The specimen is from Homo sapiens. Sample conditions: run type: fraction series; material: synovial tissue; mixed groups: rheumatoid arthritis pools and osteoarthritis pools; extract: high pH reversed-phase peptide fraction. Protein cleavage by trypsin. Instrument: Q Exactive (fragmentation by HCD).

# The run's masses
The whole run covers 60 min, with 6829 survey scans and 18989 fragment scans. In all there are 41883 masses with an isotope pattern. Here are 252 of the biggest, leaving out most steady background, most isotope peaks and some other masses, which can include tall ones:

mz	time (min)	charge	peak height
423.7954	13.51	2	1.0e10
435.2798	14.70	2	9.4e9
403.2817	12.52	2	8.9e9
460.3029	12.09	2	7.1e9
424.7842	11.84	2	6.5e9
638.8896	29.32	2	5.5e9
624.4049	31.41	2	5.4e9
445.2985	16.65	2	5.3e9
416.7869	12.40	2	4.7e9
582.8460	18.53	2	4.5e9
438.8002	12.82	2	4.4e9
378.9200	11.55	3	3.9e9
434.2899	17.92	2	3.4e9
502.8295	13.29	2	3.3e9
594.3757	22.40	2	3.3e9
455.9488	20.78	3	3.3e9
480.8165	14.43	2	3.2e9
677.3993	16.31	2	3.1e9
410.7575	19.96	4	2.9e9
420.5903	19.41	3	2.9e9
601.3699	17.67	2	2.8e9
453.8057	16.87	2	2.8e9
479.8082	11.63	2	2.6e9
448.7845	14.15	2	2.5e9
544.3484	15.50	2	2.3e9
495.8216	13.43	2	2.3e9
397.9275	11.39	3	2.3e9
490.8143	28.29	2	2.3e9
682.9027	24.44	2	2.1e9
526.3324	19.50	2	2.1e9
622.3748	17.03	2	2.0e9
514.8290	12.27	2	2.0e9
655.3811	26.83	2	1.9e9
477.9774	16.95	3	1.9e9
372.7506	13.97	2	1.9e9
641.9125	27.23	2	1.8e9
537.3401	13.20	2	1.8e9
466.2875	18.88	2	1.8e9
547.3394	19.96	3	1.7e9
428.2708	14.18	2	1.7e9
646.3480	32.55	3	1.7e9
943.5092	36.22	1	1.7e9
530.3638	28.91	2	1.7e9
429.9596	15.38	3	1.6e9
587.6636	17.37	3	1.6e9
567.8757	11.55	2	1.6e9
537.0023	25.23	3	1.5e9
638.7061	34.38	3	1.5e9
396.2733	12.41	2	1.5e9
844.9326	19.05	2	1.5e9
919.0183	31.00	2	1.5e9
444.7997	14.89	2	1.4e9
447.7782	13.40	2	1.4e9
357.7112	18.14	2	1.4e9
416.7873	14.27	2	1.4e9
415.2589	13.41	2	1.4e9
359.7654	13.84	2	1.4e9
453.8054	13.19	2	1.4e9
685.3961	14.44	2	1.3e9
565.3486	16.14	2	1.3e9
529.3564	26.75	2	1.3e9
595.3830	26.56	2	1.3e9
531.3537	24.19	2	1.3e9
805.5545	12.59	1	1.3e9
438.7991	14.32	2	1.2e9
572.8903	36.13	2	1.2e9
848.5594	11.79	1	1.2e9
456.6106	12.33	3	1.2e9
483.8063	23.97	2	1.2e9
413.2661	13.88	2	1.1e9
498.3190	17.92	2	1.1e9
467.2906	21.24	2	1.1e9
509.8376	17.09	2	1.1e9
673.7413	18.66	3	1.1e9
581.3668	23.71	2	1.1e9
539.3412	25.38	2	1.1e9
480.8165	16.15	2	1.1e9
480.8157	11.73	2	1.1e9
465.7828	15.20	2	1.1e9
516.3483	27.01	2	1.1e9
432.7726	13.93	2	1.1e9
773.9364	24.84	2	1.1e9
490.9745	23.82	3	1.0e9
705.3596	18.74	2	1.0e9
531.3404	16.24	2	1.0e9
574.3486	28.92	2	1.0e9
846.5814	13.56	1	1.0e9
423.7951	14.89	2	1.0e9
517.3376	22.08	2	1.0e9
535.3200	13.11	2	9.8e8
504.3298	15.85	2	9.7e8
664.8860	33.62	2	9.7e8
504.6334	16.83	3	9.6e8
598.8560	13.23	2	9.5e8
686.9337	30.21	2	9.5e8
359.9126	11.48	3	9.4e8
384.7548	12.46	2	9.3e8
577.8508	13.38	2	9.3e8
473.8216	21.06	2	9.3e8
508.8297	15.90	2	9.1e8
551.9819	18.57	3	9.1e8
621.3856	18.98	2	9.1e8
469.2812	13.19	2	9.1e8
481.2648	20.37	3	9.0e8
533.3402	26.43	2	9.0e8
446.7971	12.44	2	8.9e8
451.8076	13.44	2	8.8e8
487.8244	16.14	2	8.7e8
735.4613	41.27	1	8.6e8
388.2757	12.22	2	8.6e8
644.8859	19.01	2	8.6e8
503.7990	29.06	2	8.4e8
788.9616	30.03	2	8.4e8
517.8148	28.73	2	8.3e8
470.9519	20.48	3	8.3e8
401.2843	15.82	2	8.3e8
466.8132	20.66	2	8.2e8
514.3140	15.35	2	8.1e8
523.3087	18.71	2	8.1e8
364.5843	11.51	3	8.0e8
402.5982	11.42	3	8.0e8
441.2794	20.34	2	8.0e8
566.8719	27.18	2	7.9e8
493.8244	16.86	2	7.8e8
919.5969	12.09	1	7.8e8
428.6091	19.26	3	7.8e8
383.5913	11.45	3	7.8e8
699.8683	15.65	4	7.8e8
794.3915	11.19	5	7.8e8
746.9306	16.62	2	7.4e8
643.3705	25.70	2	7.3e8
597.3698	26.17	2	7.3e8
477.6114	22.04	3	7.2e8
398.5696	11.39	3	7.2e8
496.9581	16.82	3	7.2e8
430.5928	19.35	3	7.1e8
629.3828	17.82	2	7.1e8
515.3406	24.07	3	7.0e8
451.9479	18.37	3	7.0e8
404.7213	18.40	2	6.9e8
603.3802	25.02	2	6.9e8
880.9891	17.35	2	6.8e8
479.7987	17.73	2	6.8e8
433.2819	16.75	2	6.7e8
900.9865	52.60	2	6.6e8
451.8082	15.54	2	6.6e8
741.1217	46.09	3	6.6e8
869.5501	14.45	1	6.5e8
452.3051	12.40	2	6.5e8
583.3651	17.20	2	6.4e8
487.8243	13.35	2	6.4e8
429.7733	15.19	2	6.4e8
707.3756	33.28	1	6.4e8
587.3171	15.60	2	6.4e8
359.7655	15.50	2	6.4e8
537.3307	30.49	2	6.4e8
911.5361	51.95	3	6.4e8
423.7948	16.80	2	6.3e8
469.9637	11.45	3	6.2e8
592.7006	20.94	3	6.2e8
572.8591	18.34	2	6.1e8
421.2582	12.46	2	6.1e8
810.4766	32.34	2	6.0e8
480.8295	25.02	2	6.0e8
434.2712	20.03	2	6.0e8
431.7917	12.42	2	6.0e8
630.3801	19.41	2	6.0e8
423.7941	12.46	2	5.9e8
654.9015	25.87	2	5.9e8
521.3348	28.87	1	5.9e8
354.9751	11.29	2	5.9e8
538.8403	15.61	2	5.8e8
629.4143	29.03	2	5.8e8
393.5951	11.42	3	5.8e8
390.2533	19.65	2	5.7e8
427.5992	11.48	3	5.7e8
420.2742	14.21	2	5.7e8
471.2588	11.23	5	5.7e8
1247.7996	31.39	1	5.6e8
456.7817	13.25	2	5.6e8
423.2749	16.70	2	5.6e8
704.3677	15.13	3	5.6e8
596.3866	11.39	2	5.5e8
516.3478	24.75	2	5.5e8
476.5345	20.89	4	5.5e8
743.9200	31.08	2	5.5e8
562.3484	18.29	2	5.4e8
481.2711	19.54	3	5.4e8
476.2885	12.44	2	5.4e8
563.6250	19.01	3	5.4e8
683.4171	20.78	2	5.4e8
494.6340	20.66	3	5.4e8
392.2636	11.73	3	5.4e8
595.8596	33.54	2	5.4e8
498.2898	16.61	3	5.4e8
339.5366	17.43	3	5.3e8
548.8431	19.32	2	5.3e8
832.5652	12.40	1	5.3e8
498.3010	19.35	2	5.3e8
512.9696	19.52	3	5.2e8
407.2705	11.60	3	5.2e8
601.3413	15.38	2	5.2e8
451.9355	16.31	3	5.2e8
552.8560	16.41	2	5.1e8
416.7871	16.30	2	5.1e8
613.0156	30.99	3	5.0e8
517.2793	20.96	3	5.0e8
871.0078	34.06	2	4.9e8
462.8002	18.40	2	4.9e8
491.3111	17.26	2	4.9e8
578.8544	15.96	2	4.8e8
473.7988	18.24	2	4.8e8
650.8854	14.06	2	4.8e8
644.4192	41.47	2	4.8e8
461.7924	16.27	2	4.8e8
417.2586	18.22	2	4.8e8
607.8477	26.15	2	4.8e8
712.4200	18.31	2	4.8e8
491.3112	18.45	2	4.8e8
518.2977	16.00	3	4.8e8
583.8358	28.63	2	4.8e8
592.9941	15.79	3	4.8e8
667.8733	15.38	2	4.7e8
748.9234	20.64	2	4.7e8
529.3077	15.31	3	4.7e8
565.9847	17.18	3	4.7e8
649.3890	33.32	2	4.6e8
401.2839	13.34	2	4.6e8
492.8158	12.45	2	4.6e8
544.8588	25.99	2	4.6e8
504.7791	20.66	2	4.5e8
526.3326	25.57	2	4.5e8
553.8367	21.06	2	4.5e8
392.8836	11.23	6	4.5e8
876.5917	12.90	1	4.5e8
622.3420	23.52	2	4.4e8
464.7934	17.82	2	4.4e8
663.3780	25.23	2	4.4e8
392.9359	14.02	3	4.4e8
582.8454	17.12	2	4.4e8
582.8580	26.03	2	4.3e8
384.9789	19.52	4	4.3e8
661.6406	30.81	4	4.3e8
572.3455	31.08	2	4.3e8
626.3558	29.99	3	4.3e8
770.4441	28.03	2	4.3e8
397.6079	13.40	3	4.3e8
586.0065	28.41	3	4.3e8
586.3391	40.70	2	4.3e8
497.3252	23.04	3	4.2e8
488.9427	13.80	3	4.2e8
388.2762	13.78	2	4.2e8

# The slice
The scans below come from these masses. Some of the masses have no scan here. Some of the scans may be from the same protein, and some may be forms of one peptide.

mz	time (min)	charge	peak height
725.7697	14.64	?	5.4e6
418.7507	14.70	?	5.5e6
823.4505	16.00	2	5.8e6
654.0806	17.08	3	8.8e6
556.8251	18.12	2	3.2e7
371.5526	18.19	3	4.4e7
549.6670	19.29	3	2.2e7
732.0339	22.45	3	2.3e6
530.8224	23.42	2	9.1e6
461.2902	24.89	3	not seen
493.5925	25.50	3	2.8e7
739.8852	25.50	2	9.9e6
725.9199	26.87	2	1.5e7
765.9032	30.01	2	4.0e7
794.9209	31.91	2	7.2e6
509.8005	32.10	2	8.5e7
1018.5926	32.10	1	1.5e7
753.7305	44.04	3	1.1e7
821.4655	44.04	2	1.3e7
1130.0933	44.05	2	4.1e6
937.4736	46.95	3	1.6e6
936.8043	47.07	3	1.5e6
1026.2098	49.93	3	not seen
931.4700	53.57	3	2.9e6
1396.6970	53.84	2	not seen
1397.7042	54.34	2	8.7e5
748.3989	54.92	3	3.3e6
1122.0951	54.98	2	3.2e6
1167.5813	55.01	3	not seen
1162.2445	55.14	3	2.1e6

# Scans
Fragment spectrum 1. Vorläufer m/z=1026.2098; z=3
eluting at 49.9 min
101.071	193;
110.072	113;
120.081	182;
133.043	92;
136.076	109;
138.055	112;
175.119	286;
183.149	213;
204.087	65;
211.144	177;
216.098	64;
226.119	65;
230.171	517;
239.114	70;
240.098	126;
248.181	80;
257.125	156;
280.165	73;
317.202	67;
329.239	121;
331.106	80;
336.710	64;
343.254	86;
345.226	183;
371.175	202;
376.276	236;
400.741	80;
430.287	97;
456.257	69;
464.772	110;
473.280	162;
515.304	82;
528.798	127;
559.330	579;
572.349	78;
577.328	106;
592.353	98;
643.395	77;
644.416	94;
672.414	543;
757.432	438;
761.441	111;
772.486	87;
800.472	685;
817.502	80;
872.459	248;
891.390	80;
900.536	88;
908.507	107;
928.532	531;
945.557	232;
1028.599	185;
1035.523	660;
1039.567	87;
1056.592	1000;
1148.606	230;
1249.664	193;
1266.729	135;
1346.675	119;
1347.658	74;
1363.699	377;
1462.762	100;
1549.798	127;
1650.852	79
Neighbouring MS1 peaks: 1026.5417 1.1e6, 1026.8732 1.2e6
Top candidate: (tmt)-VTELQQQPLC(cam)TSVNTIYDNAVQGLR
Confidence in the match: probable
Assigned peaks:
101.071,imm. Q
133.043,imm. C(cam)
136.076,imm. Y
175.119,y1
183.149,internal-PL-CO
211.144,internal-PL
216.098,internal-NT
226.119,internal-QP
230.171,tag ion
257.125,internal-QQ
329.239,b1
345.226,y3
371.175,internal-PLC(cam)
430.287,b2
456.257,y4-NH3
473.280,y4
559.330,b3
572.349,y5
643.395,y6
644.416,a4
672.414,b4
757.432,y7
800.472,b5
872.459,y8
900.536,a6
928.532,b6
1028.599,a7
1035.523,y9
1039.567,b7-NH3
1056.592,b7
1148.606,y10
1249.664,y11
1266.729,b9
1346.675,y12-NH3
1363.699,y12
1462.762,y13
1549.798,y14
1650.852,y15

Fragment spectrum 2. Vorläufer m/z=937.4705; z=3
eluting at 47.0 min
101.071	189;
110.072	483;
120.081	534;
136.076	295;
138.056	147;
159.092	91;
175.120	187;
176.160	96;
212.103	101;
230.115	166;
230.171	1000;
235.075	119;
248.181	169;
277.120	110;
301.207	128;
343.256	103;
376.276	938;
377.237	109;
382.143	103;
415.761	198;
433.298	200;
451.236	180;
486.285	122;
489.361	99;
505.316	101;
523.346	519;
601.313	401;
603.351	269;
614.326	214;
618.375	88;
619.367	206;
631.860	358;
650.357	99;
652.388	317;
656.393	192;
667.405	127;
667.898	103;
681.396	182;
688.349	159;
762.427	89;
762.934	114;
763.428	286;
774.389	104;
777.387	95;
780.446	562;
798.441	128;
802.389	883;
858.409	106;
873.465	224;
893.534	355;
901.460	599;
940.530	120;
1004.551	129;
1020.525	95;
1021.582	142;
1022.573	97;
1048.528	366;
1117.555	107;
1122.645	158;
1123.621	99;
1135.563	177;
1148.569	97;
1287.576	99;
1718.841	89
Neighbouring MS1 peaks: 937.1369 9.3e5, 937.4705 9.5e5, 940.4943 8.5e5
Top candidate: (tmt)-AGGAN(deam)SNVFSM(ox)FEQTQIQEFK(tmt) selected as M+2
Confidence in the match: probable
Assigned peaks:
101.071,imm. Q
120.081,imm. F
212.103,internal-QT-H2O
230.115,internal-QT
230.171,tag ion
235.075,internal-SM(ox)
277.120,internal-FE
301.207,b1
376.276,y1
382.143,internal-FSM(ox)
486.285,b4
523.346,y2
601.313,b5
652.388,y3
688.349,b6
762.427,y4-H2O
763.428,y4-NH3
780.446,y4
802.389,b7
873.465,a8
893.534,y5
901.460,b8
1021.582,y6
1048.528,b9
1117.555,b10-H2O
1122.645,y7
1135.563,b10

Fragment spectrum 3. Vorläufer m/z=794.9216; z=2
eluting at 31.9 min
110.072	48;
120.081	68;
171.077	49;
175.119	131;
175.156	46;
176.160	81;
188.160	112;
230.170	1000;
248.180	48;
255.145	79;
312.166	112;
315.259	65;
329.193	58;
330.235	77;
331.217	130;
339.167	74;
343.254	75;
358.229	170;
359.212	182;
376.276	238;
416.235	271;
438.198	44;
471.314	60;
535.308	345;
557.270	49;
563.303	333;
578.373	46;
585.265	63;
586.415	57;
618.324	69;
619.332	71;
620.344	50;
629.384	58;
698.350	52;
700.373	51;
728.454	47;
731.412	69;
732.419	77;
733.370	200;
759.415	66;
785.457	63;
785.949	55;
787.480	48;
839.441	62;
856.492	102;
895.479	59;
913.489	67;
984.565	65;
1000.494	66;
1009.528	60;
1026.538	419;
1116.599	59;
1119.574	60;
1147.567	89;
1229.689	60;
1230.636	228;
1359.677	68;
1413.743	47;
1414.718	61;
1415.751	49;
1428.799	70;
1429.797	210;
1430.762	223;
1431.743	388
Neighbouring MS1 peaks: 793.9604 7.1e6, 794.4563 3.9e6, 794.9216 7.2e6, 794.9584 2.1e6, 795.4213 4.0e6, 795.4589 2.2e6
Top candidate: (tmt)-EGFP(ox)GPP(ox)GFIGPR
Confidence in the match: favoured
Assigned peaks:
120.081,imm. F
175.119,y1
230.170,tag ion
255.145,y2-NH3
312.166,y3-NH3
329.193,y3
331.217,a1
359.212,b1
416.235,b2
438.198,internal-P(ox)GPP(ox)G
535.308,a3
563.303,b3
585.265,internal-P(ox)GPP(ox)GF
733.370,b5
759.415,y7
839.441,y8-NH3
913.489,y9
1000.494,b8
1026.538,y10
1119.574,a9
1147.567,b9
1230.636,y12
1414.718,b12

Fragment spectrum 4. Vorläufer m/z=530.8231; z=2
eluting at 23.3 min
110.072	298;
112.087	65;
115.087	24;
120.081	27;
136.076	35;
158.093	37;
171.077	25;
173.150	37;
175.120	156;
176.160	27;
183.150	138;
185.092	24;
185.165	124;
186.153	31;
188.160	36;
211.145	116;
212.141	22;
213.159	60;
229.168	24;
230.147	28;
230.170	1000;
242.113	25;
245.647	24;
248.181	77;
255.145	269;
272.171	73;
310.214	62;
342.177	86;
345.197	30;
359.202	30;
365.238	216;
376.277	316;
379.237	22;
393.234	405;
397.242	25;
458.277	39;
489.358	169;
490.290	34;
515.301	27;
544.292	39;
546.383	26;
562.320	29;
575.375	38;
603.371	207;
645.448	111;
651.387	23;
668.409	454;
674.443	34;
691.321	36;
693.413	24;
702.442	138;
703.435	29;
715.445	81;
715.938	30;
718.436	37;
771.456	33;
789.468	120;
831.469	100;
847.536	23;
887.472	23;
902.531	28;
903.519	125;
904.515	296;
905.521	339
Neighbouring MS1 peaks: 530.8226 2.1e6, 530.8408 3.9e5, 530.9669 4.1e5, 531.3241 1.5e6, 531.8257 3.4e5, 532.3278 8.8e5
Top candidate: (tmt)-YPIVSPR
Confidence in the match: secure
Assigned peaks:
112.087,imm. R-NH3
136.076,imm. Y
158.093,y1-NH3
175.120,y1
230.170,tag ion
255.145,y2-NH3
272.171,y2
310.214,internal-PIV
342.177,y3-NH3
359.202,y3
365.238,a1
393.234,b1
397.242,internal-PIVS
458.277,y4
490.290,b2
575.375,a3
603.371,b3
651.387,y6-NH3
668.409,y6
674.443,a4
702.442,b4
771.456,b5-H2O
789.468,b5

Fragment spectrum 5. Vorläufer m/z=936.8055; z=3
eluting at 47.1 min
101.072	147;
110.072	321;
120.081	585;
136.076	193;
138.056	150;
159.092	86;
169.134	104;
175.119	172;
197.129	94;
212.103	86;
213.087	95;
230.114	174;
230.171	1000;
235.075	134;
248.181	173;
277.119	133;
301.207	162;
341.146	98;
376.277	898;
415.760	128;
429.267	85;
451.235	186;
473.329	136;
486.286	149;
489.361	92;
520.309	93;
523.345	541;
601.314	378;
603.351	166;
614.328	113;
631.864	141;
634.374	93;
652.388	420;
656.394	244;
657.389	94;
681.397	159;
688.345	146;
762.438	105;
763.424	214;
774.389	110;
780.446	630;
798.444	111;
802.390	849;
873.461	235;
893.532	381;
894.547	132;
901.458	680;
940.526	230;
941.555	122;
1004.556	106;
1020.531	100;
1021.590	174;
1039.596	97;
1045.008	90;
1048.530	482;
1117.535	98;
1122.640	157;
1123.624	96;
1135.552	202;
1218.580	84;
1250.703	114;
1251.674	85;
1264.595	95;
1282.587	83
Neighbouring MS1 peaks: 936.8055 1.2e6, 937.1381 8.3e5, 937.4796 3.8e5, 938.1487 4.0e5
Top candidate: (tmt)-AGGAN(deam)SNVFSM(ox)FEQTQIQEFK(tmt)
Confidence in the match: secure
Assigned peaks:
101.072,imm. Q
120.081,imm. F
212.103,internal-QT-H2O
230.114,internal-QT
230.171,tag ion
235.075,internal-SM(ox)
277.119,internal-FE
301.207,b1
376.277,y1
486.286,b4
523.345,y2
601.314,b5
634.374,y3-H2O
652.388,y3
688.345,b6
762.438,y4-H2O
763.424,y4-NH3
780.446,y4
802.390,b7
873.461,a8
893.532,y5
901.458,b8
1004.556,y6-NH3
1020.531,a9
1021.590,y6
1048.530,b9
1117.535,b10-H2O
1122.640,y7
1135.552,b10
1250.703,y8
1264.595,b11-H2O
1282.587,b11

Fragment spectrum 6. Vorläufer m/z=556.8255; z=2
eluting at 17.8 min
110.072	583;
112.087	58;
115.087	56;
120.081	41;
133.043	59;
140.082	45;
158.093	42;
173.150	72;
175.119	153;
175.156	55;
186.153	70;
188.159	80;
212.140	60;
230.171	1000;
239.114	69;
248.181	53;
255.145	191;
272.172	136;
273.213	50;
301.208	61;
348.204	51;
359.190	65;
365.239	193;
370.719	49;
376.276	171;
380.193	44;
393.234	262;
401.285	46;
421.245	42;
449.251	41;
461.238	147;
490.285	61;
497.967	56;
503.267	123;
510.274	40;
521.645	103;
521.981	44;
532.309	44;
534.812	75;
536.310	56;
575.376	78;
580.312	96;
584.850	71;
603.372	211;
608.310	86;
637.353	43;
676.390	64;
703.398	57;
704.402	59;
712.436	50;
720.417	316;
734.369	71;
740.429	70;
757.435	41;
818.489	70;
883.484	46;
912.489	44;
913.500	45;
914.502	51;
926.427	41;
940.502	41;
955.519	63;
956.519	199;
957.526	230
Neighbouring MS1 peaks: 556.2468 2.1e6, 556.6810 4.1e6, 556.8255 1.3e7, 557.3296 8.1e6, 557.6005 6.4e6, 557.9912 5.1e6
Top candidate: (tmt)-YPIHTPR
Confidence in the match: secure
Assigned peaks:
110.072,imm. H
112.087,imm. R-NH3
158.093,y1-NH3
175.119,y1
230.171,tag ion
255.145,y2-NH3
272.172,y2
348.204,internal-PIH
365.239,a1
370.719,b4(2+)
393.234,b1
421.245,b5(2+)
449.251,internal-PIHT
490.285,b2
510.274,y4
575.376,a3
603.372,b3
712.436,a4
720.417,y6
740.429,b4

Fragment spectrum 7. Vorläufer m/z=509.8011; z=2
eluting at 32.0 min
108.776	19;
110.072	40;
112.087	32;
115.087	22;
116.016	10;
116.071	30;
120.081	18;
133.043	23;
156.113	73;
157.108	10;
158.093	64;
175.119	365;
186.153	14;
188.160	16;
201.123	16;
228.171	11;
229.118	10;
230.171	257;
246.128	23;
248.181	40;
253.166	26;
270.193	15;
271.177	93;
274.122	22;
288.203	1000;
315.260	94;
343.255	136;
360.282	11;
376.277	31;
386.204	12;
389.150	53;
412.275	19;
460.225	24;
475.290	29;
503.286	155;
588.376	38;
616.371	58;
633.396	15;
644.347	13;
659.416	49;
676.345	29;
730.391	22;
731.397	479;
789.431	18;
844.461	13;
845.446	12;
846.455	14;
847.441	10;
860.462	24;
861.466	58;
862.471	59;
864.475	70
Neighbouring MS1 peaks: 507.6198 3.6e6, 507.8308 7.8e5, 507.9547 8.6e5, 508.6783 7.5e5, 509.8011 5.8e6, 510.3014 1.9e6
Top candidate: (tmt)-MAALDLR
Confidence in the match: probable
Assigned peaks:
112.087,imm. R-NH3
157.108,y1-H2O
158.093,y1-NH3
175.119,y1
201.123,internal-LD-CO
229.118,internal-LD
230.171,tag ion
270.193,y2-H2O
271.177,y2-NH3
288.203,y2
386.204,y3-NH3
475.290,a3
503.286,b3
588.376,a4
616.371,b4
731.397,b5

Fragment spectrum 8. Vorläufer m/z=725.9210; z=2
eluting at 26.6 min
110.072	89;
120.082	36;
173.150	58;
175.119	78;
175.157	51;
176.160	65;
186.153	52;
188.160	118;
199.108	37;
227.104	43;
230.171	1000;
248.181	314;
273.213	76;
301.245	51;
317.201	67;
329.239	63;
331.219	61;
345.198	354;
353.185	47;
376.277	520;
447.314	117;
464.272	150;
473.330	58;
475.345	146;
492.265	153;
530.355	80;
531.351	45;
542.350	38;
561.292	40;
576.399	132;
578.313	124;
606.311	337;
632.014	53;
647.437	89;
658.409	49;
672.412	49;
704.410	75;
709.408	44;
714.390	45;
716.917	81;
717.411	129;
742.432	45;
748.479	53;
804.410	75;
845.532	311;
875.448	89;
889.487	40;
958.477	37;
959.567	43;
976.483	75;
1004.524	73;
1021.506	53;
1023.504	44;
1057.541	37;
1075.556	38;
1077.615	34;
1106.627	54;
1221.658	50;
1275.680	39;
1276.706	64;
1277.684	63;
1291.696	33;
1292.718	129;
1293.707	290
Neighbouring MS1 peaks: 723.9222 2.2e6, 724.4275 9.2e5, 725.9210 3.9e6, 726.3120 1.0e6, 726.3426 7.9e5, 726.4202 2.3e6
Top candidate: (tmt)-DFNPTATVK(tmt)
Confidence in the match: secure
Assigned peaks:
120.082,imm. F
199.108,internal-PT
230.171,tag ion
317.201,a1
345.198,b1
376.277,y1
464.272,a2
475.345,y2
492.265,b2
576.399,y3
578.313,a3
606.311,b3
647.437,y4
716.917,prec-H2O(2+)
717.411,prec-NH3(2+)
748.479,y5
804.410,b5
845.532,y6
875.448,b6
958.477,b7-H2O
959.567,y7
976.483,b7
1057.541,b8-H2O
1075.556,b8
1106.627,y8

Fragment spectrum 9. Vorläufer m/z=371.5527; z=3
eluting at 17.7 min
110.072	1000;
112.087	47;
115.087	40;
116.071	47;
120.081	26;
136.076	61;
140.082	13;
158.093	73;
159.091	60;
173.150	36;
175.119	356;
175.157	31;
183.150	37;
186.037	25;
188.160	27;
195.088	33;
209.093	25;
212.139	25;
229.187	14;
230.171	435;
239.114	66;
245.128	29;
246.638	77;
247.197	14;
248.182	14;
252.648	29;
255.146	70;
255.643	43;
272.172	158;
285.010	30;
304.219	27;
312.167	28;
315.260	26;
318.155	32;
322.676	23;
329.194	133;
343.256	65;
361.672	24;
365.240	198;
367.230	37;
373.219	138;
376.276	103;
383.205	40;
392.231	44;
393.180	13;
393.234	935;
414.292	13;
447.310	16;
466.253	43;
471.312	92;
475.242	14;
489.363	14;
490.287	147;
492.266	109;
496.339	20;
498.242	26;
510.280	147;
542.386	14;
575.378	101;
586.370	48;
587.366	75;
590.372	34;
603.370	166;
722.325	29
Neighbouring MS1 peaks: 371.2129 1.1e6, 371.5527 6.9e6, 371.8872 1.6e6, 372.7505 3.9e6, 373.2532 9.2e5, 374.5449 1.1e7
The same neutral mass as scan 6, in a different charge state and at about the same time. The peaks in common include scan 6's b1, b2, b3, y1, y2 and y4.
Top candidate: (tmt)-YPIHTPR
Confidence in the match: secure
Assigned peaks:
110.072,imm. H
112.087,imm. R-NH3
136.076,imm. Y
158.093,y1-NH3
175.119,y1
230.171,tag ion
239.114,internal-HT
246.638,y4-H2O(2+)
255.146,y2-NH3
255.643,y4(2+)
272.172,y2
365.240,a1
373.219,y3
393.234,b1
490.287,b2
492.266,y4-H2O
510.280,y4
575.378,a3
603.370,b3

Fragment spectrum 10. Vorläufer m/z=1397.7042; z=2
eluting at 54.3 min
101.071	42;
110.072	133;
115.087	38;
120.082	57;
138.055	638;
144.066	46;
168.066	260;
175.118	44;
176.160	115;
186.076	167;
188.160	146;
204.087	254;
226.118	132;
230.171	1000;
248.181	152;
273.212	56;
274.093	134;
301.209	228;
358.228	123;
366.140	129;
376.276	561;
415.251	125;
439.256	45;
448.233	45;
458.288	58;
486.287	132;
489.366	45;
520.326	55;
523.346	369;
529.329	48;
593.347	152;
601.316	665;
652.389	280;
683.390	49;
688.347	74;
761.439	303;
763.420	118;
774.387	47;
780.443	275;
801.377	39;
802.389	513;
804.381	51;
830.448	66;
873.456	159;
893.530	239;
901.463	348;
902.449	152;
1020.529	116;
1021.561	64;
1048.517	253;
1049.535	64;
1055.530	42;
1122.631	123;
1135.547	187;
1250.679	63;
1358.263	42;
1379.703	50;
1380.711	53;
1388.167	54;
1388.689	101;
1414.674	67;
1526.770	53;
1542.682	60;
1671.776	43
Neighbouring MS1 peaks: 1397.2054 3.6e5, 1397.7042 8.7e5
Top candidate: (tmt)-AGGAN(deam)SNVFSMFEQTQIQEFK(tmt) selected as M+2
Confidence in the match: probable
Assigned peaks:
101.071,imm. Q
120.082,imm. F
230.171,tag ion
273.212,a1
301.209,b1
358.228,b2
376.276,y1
415.251,b3
486.287,b4
523.346,y2
601.316,b5
652.389,y3
688.347,b6
763.420,y4-NH3
780.443,y4
802.389,b7
893.530,y5
901.463,b8
1020.529,a9
1048.517,b9
1122.631,y7
1135.547,b10
1250.679,y8
1388.167,prec-NH3(2+)

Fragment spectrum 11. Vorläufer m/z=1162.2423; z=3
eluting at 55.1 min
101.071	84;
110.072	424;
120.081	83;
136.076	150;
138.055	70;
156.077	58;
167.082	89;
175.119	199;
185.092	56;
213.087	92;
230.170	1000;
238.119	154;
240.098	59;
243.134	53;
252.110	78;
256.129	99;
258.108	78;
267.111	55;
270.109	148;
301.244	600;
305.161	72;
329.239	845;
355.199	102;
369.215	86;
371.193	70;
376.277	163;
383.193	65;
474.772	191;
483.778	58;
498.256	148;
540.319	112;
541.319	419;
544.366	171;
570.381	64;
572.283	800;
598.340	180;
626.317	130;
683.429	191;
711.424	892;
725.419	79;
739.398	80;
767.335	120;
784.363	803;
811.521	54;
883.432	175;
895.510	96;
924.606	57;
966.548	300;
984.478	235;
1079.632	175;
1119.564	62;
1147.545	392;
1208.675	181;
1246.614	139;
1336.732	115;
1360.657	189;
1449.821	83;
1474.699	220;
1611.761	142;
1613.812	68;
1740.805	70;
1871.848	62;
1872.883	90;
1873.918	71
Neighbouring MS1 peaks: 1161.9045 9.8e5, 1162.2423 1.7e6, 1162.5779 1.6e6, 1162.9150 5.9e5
Top candidate: (tmt)-VPDGLPSALEQLYMEHNNVYTVPDSYFR selected as M+1
Confidence in the match: secure
Assigned peaks:
101.071,imm. Q
110.072,imm. H
120.081,imm. F
136.076,imm. Y
167.082,internal-PS-H2O
175.119,y1
185.092,internal-PS
213.087,internal-PD
230.170,tag ion
238.119,internal-PSA-H2O
240.098,internal-EQ-H2O
243.134,internal-LE
252.110,internal-HN
256.129,internal-PSA
258.108,internal-EQ
267.111,internal-EH
270.109,internal-PDG
301.244,a1
305.161,y2-NH3
329.239,b1
355.199,internal-GLPS
369.215,internal-LPSA
371.193,internal-LEQ
383.193,internal-PDGL
498.256,internal-PSALE
541.319,b3
572.283,y4
598.340,b4
626.317,internal-PSALEQ
683.429,a5
711.424,b5
767.335,y6-NH3
784.363,y6
883.432,y7
895.510,b7
966.548,b8
984.478,y8
1079.632,b9
1119.564,b18(2+)
1147.545,y9
1208.675,b10
1246.614,y10
1336.732,b11
1360.657,y11
1449.821,b12
1474.699,y12
1611.761,y13
1740.805,y14
1871.848,y15

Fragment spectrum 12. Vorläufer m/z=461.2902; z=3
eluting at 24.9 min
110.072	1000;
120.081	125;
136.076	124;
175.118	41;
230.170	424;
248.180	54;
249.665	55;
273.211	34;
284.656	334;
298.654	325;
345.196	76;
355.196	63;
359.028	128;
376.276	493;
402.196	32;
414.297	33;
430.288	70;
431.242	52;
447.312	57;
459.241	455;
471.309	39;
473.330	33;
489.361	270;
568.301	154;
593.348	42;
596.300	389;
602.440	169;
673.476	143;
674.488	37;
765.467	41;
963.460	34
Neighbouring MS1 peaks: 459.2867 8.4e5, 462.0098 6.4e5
Top candidate: (tmt)-DNHLALIK(tmt)
Confidence in the match: secure
Assigned peaks:
110.072,imm. H
230.170,tag ion
298.654,b3(2+)
345.196,b1
355.196,b4(2+)
376.276,y1
431.242,a2
459.241,b2
489.361,y2
568.301,a3
596.300,b3
602.440,y3
673.476,y4

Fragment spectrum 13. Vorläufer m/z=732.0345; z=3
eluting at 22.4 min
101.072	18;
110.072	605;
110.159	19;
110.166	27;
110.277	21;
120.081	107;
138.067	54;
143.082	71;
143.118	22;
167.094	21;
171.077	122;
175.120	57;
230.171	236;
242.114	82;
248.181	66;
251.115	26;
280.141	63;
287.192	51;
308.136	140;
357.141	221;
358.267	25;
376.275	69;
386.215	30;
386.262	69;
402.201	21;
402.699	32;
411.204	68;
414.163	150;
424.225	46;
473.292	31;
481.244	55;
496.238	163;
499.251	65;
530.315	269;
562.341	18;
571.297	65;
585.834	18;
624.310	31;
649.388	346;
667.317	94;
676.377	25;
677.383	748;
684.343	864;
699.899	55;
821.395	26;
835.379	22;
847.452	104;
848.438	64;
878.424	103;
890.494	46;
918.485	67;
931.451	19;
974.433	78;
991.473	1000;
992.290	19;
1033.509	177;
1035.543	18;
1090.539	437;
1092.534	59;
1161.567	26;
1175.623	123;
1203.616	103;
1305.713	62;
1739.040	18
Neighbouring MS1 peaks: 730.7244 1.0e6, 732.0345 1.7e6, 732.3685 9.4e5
Top candidate: (tmt)-GVSGFP(ox)GADGIP(ox)GHP(ox)GQGGPR
Confidence in the match: favoured
Assigned peaks:
101.072,imm. Q
110.072,imm. H
120.081,imm. F
143.082,internal-P(ox)G-CO
171.077,internal-P(ox)G
175.120,y1
230.171,tag ion
242.114,internal-P(ox)GA
251.115,internal-HP(ox)
287.192,b1
308.136,internal-P(ox)GH
357.141,internal-P(ox)GAD
358.267,a2
386.215,y4
386.262,b2
411.204,y8(2+)
414.163,internal-P(ox)GADG
473.292,b3
496.238,y10(2+)
530.315,b4
571.297,y6
649.388,a5
667.317,y7-NH3
677.383,b5
684.343,y7
821.395,y8
847.452,b7
878.424,y9
890.494,a8
918.485,b8
974.433,y10-NH3
991.473,y10
1033.509,b9
1090.539,b10
1161.567,y12
1175.623,a11
1203.616,b11

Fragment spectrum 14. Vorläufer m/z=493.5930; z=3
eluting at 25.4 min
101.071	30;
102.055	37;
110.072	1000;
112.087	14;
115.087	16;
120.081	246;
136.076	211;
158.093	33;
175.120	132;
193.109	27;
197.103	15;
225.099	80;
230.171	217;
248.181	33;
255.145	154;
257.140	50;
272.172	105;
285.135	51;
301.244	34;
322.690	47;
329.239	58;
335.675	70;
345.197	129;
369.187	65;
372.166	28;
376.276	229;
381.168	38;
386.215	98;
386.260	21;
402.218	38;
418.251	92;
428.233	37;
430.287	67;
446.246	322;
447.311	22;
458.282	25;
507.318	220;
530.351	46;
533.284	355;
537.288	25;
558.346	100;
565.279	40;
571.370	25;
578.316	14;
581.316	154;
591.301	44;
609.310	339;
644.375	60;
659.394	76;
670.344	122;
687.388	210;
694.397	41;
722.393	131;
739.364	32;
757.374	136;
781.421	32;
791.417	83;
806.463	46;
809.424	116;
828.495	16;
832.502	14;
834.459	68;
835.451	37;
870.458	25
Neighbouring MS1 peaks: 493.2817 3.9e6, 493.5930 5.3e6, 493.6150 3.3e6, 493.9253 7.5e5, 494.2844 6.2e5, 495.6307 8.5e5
Top candidate: (tmt)-DTYLSHFNPR
Confidence in the match: secure
Assigned peaks:
110.072,imm. H
112.087,imm. R-NH3
120.081,imm. F
136.076,imm. Y
158.093,y1-NH3
175.120,y1
197.103,internal-SH-CO
225.099,internal-SH
230.171,tag ion
255.145,y2-NH3
257.140,internal-HF-CO
272.172,y2
285.135,internal-HF
335.675,y5(2+)
345.197,b1
369.187,y3-NH3
372.166,internal-SHF
386.215,y3
418.251,a2
428.233,b2-H2O
446.246,b2
533.284,y4
581.316,a3
591.301,b3-H2O
609.310,b3
670.344,y5
694.397,a4
722.393,b4
739.364,y6-H2O
757.374,y6
791.417,b5-H2O
809.424,b5
870.458,y7

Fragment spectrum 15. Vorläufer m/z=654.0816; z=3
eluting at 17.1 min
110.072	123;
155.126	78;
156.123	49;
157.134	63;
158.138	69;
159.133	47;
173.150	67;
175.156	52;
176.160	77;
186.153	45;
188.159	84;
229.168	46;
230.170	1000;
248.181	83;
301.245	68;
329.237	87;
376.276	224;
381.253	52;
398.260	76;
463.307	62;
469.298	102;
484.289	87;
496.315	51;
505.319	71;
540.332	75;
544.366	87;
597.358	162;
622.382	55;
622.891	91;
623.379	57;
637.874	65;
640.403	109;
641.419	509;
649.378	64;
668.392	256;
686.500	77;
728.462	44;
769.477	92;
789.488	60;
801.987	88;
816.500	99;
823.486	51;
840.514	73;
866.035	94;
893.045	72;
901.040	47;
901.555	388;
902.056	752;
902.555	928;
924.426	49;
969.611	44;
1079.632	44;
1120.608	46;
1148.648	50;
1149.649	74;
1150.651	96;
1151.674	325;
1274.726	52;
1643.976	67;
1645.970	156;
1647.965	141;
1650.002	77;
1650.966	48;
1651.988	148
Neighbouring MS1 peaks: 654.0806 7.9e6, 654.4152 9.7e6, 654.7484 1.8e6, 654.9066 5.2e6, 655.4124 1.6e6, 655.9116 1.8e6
Top candidate: (tmt)-VK(tmt)GPEK(tmt)EEK(tmt)
Confidence in the match: probable
Assigned peaks:
230.170,tag ion
301.245,a1
329.237,b1
376.276,y1
496.315,y4(2+)
505.319,y2
637.874,y7(2+)
686.500,b2
728.462,b7(2+)
816.500,y8(2+)
969.611,b5
1274.726,y7

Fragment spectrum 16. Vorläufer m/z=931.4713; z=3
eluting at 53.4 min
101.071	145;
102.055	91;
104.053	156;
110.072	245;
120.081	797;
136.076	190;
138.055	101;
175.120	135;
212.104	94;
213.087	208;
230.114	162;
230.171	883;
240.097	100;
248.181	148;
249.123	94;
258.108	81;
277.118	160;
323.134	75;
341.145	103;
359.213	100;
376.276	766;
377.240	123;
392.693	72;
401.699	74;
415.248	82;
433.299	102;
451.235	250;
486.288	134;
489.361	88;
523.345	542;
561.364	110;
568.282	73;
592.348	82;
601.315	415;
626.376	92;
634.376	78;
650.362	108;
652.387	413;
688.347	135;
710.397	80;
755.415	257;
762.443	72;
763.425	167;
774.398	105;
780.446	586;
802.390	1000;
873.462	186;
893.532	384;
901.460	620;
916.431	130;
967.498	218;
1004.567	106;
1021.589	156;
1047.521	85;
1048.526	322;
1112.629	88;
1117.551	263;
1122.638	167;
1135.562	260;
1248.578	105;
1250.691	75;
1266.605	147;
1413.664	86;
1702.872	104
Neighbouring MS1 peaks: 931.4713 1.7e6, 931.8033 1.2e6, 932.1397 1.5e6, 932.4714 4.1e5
Relative to scan 5, this peptide measures about 16.00 Da lighter. Recurring here: that scan's y1, y2, y3, y4, y5, y6, y7 and y8. Moved by the same mass: scan 5's b11 to 1266.605.
Top candidate: (tmt)-AGGAN(deam)SNVFSMFEQTQIQEFK(tmt)
Confidence in the match: secure
Assigned peaks:
101.071,imm. Q
102.055,imm. E
104.053,imm. M
120.081,imm. F
212.104,internal-QT-H2O
230.114,internal-QT
230.171,tag ion
240.097,internal-EQ-H2O
249.123,internal-FE-CO
258.108,internal-EQ
277.118,internal-FE
376.276,y1
415.248,b3
486.288,b4
523.345,y2
601.315,b5
634.376,y3-H2O
652.387,y3
688.347,b6
763.425,y4-NH3
774.398,a7
780.446,y4
802.390,b7
873.462,a8
893.532,y5
901.460,b8
1004.567,y6-NH3
1021.589,y6
1048.526,b9
1117.551,b10-H2O
1122.638,y7
1135.562,b10
1248.578,b11-H2O
1250.691,y8
1266.605,b11
1413.664,b12

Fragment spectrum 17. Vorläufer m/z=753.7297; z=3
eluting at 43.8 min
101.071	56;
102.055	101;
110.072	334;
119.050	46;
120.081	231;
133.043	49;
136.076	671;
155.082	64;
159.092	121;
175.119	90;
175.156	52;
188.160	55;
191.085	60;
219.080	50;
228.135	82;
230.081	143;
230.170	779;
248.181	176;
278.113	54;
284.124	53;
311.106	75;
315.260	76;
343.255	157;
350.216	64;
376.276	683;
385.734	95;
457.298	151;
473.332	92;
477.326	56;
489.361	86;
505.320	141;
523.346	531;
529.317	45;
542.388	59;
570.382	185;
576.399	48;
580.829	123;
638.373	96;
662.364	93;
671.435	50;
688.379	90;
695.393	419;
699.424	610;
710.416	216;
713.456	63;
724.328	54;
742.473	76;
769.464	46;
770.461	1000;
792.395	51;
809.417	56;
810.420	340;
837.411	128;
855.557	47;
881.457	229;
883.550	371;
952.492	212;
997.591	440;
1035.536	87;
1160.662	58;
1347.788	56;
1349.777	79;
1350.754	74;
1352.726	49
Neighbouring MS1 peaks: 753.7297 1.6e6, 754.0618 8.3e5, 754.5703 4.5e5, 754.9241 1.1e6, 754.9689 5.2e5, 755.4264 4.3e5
Top candidate: (tmt)-LNLEAINYM(ox)AADGDFK(tmt)
Confidence in the match: secure
Assigned peaks:
102.055,imm. E
120.081,imm. F
136.076,imm. Y
191.085,internal-M(ox)A-CO
219.080,internal-M(ox)A
228.135,internal-NL
230.170,tag ion
278.113,internal-NY
311.106,internal-YM(ox)
315.260,a1
343.255,b1
376.276,y1
457.298,b2
523.346,y2
542.388,a3
570.382,b3
638.373,y3
695.393,y4
699.424,b4
770.461,b5
810.420,y5
855.557,a6
881.457,y6
883.550,b6
952.492,y7
997.591,b7
1035.536,y8-CH4SO
1160.662,b8

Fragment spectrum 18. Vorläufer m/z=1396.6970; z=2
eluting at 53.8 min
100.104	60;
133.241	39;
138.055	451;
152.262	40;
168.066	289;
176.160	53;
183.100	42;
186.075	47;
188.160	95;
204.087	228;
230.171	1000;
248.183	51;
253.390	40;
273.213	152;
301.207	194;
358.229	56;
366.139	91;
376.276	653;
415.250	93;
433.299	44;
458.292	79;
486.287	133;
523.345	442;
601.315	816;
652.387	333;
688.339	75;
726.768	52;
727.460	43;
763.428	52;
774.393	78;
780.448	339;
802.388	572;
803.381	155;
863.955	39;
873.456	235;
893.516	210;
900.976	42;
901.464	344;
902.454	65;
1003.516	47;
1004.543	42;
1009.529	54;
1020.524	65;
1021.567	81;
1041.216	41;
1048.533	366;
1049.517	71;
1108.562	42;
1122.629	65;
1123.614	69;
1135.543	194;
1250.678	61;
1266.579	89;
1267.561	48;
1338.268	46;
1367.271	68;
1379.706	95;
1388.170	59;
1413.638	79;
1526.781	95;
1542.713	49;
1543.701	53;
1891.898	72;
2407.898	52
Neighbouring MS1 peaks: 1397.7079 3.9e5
Same neutral mass as scan 16, at another charge and at about the same time. Recurring here: scan 16's b11, y1, y2, y3, y4, y5, y7 and y8.
Top candidate: (tmt)-AGGAN(deam)SNVFSMFEQTQIQEFK(tmt)
Confidence in the match: secure
Assigned peaks:
230.171,tag ion
273.213,a1
301.207,b1
358.229,b2
376.276,y1
415.250,b3
458.292,a4
486.287,b4
523.345,y2
601.315,b5
652.387,y3
688.339,b6
763.428,y4-NH3
774.393,a7
780.448,y4
802.388,b7
893.516,y5
901.464,b8
1004.543,y6-NH3
1020.524,a9
1048.533,b9
1122.629,y7
1135.543,b10
1250.678,y8
1266.579,b11
1388.170,prec-NH3(2+)
1526.781,y10
1542.713,b13

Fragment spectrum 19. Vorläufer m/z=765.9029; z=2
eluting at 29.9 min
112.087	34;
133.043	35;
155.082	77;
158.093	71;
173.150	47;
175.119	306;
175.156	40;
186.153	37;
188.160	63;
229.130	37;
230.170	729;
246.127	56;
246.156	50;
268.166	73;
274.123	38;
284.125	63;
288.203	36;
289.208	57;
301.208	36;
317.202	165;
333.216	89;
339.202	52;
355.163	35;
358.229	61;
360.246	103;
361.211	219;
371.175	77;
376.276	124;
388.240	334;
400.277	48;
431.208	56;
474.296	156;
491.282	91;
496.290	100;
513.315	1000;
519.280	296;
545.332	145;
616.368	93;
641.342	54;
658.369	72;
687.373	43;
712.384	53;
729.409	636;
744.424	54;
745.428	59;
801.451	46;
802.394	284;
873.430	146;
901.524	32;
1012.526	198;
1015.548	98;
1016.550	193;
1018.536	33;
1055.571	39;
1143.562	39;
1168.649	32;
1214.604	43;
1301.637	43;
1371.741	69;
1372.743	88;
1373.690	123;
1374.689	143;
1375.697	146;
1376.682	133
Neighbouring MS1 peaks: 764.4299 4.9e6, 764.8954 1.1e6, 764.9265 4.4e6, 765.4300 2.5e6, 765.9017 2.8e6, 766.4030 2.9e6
Top candidate: (tmt)-SAMPADAPLC(cam)LR
Confidence in the match: secure
Assigned peaks:
112.087,imm. R-NH3
133.043,imm. C(cam)
158.093,y1-NH3
175.119,y1
230.170,tag ion
284.125,internal-PAD
288.203,y2
289.208,a1
317.202,b1
355.163,internal-PADA
360.246,a2
371.175,internal-PLC(cam)
388.240,b2
431.208,y3-NH3
491.282,a3
519.280,b3
641.342,y5-NH3
658.369,y5
687.373,b5
712.384,y6-NH3
729.409,y6
802.394,b6
873.430,b7
1012.526,y9
1143.562,y10
1214.604,y11
Likely also present: (tmt)-MLAAQGVDPGLAR (2+, m/z 764.43): y2 246.156, b2 474.296, y5 513.315, b3 545.332, b4 616.368, b5 744.424, b6 801.451, b8 1015.548

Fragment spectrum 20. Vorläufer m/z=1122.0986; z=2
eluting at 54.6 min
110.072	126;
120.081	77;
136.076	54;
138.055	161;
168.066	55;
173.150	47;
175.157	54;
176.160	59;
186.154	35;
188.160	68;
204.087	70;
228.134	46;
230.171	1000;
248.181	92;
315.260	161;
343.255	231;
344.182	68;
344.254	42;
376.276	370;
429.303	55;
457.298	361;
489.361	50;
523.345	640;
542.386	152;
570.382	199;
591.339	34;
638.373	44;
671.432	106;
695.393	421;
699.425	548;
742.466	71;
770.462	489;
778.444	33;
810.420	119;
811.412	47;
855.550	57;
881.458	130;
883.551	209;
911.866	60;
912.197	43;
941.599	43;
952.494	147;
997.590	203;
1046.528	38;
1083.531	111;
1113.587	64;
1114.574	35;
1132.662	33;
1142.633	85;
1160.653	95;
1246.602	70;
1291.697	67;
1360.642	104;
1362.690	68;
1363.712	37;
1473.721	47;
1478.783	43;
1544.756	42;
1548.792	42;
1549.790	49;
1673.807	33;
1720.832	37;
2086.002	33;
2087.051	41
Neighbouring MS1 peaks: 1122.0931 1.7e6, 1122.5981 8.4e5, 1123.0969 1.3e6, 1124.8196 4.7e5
Compared with scan 17, the neutral mass is about 15.98 Da lighter. Shared peaks include scan 17's b8, y1, y2, y3, y4, y5, y6 and y7.
Top candidate: (tmt)-LNLEAINYMAADGDFK(tmt)
Confidence in the match: secure
Assigned peaks:
120.081,imm. F
136.076,imm. Y
228.134,internal-NL
230.171,tag ion
315.260,a1
343.255,b1
376.276,y1
429.303,a2
457.298,b2
523.345,y2
542.386,a3
570.382,b3
638.373,y3
671.432,a4
695.393,y4
699.425,b4
742.466,a5
770.462,b5
810.420,y5
855.550,a6
881.458,y6
883.551,b6
952.494,y7
997.590,b7
1083.531,y8
1113.587,prec-NH3(2+)
1132.662,a8
1142.633,b8-H2O
1160.653,b8
1246.602,y9
1291.697,b9
1360.642,y10
1473.721,y11
1544.756,y12
1548.792,b12
1549.790,b12 13C
1673.807,y13
1720.832,b14

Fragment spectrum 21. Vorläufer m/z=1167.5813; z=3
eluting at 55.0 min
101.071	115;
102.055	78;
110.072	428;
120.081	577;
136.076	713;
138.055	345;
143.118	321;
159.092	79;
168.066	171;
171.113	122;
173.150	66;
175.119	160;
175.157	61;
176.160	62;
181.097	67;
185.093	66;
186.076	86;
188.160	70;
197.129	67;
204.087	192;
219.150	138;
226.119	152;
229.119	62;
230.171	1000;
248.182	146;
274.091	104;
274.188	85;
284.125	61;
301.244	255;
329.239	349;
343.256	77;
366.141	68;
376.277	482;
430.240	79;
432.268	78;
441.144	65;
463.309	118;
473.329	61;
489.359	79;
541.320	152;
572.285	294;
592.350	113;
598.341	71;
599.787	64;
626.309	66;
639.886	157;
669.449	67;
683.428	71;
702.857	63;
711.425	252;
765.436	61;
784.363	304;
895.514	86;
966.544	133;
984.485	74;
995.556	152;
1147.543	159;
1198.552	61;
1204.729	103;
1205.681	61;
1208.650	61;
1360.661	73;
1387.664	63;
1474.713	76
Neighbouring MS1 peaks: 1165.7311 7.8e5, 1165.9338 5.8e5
Top candidate: (tmt)-VPDGLPSALEQLYM(ox)EHNNVYTVPDSYFR selected as M+1
Confidence in the match: secure
Assigned peaks:
101.071,imm. Q
102.055,imm. E
110.072,imm. H
120.081,imm. F
136.076,imm. Y
143.118,internal-GL-CO
171.113,internal-GL
175.119,y1
185.093,internal-PS
197.129,internal-VP
230.171,tag ion
301.244,a1
329.239,b1
541.320,b3
572.285,y4
598.341,b4
683.428,a5
711.425,b5
784.363,y6
895.514,b7
966.544,b8
984.485,y8
1147.543,y9
1360.661,y11
1474.713,y12

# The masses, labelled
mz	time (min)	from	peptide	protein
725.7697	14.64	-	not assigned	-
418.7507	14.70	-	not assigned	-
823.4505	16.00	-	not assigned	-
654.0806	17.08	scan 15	(tmt)-VK(tmt)GPEK(tmt)EEK(tmt)	NNMT
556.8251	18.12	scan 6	(tmt)-YPIHTPR	ACAN
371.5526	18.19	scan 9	(tmt)-YPIHTPR	ACAN
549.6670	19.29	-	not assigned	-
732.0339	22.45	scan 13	(tmt)-GVSGFP(ox)GADGIP(ox)GHP(ox)GQGGPR (uncertain)	COL4A2, if the peptide is right
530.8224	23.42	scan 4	(tmt)-YPIVSPR	ACAN
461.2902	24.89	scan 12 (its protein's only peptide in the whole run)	(tmt)-DNHLALIK(tmt)	IL33 (rests on one peptide)
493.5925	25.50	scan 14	(tmt)-DTYLSHFNPR	NNMT
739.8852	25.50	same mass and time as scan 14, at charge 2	(tmt)-DTYLSHFNPR	NNMT
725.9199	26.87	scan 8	(tmt)-DFNPTATVK(tmt)	HK1
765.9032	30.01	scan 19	(tmt)-SAMPADAPLC(cam)LR	FMOD
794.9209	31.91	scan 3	(tmt)-EGFP(ox)GPP(ox)GFIGPR (uncertain)	COL4A2, if the peptide is right
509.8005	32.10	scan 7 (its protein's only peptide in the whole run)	(tmt)-MAALDLR	VMA22 (rests on one peptide)
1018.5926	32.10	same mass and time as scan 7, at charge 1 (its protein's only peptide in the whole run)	(tmt)-MAALDLR	VMA22 (rests on one peptide)
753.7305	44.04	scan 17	(tmt)-LNLEAINYM(ox)AADGDFK(tmt)	LGALS1
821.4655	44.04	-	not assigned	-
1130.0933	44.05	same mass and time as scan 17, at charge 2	(tmt)-LNLEAINYM(ox)AADGDFK(tmt)	LGALS1
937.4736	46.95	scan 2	(tmt)-AGGAN(deam)SNVFSM(ox)FEQTQIQEFK(tmt) selected as M+2	MYL2
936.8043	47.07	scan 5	(tmt)-AGGAN(deam)SNVFSM(ox)FEQTQIQEFK(tmt)	MYL2
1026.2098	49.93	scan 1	(tmt)-VTELQQQPLC(cam)TSVNTIYDNAVQGLR	LRRC59
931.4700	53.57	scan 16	(tmt)-AGGAN(deam)SNVFSMFEQTQIQEFK(tmt)	MYL2
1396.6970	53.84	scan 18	(tmt)-AGGAN(deam)SNVFSMFEQTQIQEFK(tmt)	MYL2
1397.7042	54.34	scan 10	(tmt)-AGGAN(deam)SNVFSMFEQTQIQEFK(tmt) selected as M+2	MYL2
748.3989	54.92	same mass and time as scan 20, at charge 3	(tmt)-LNLEAINYMAADGDFK(tmt)	LGALS1
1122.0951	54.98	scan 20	(tmt)-LNLEAINYMAADGDFK(tmt)	LGALS1
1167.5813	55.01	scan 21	(tmt)-VPDGLPSALEQLYM(ox)EHNNVYTVPDSYFR selected as M+1	FMOD
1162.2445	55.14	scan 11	(tmt)-VPDGLPSALEQLYMEHNNVYTVPDSYFR selected as M+1	FMOD

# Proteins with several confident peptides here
- Scans 4, 6 and 9: 2 peptides of Aggrecan core protein (ACAN, P16112). These scans cover residues 211-217 and 536-542 of its 2530 residues.
- Scans 11, 19 and 21: 2 peptides of Fibromodulin (FMOD, Q06828). These scans cover residues 238-265 and 358-369 of its 376 residues.
- Scans 14 and 15: 2 peptides of Nicotinamide N-methyltransferase (NNMT, P40261). These scans cover residues 9-18 and 122-130 of its 264 residues.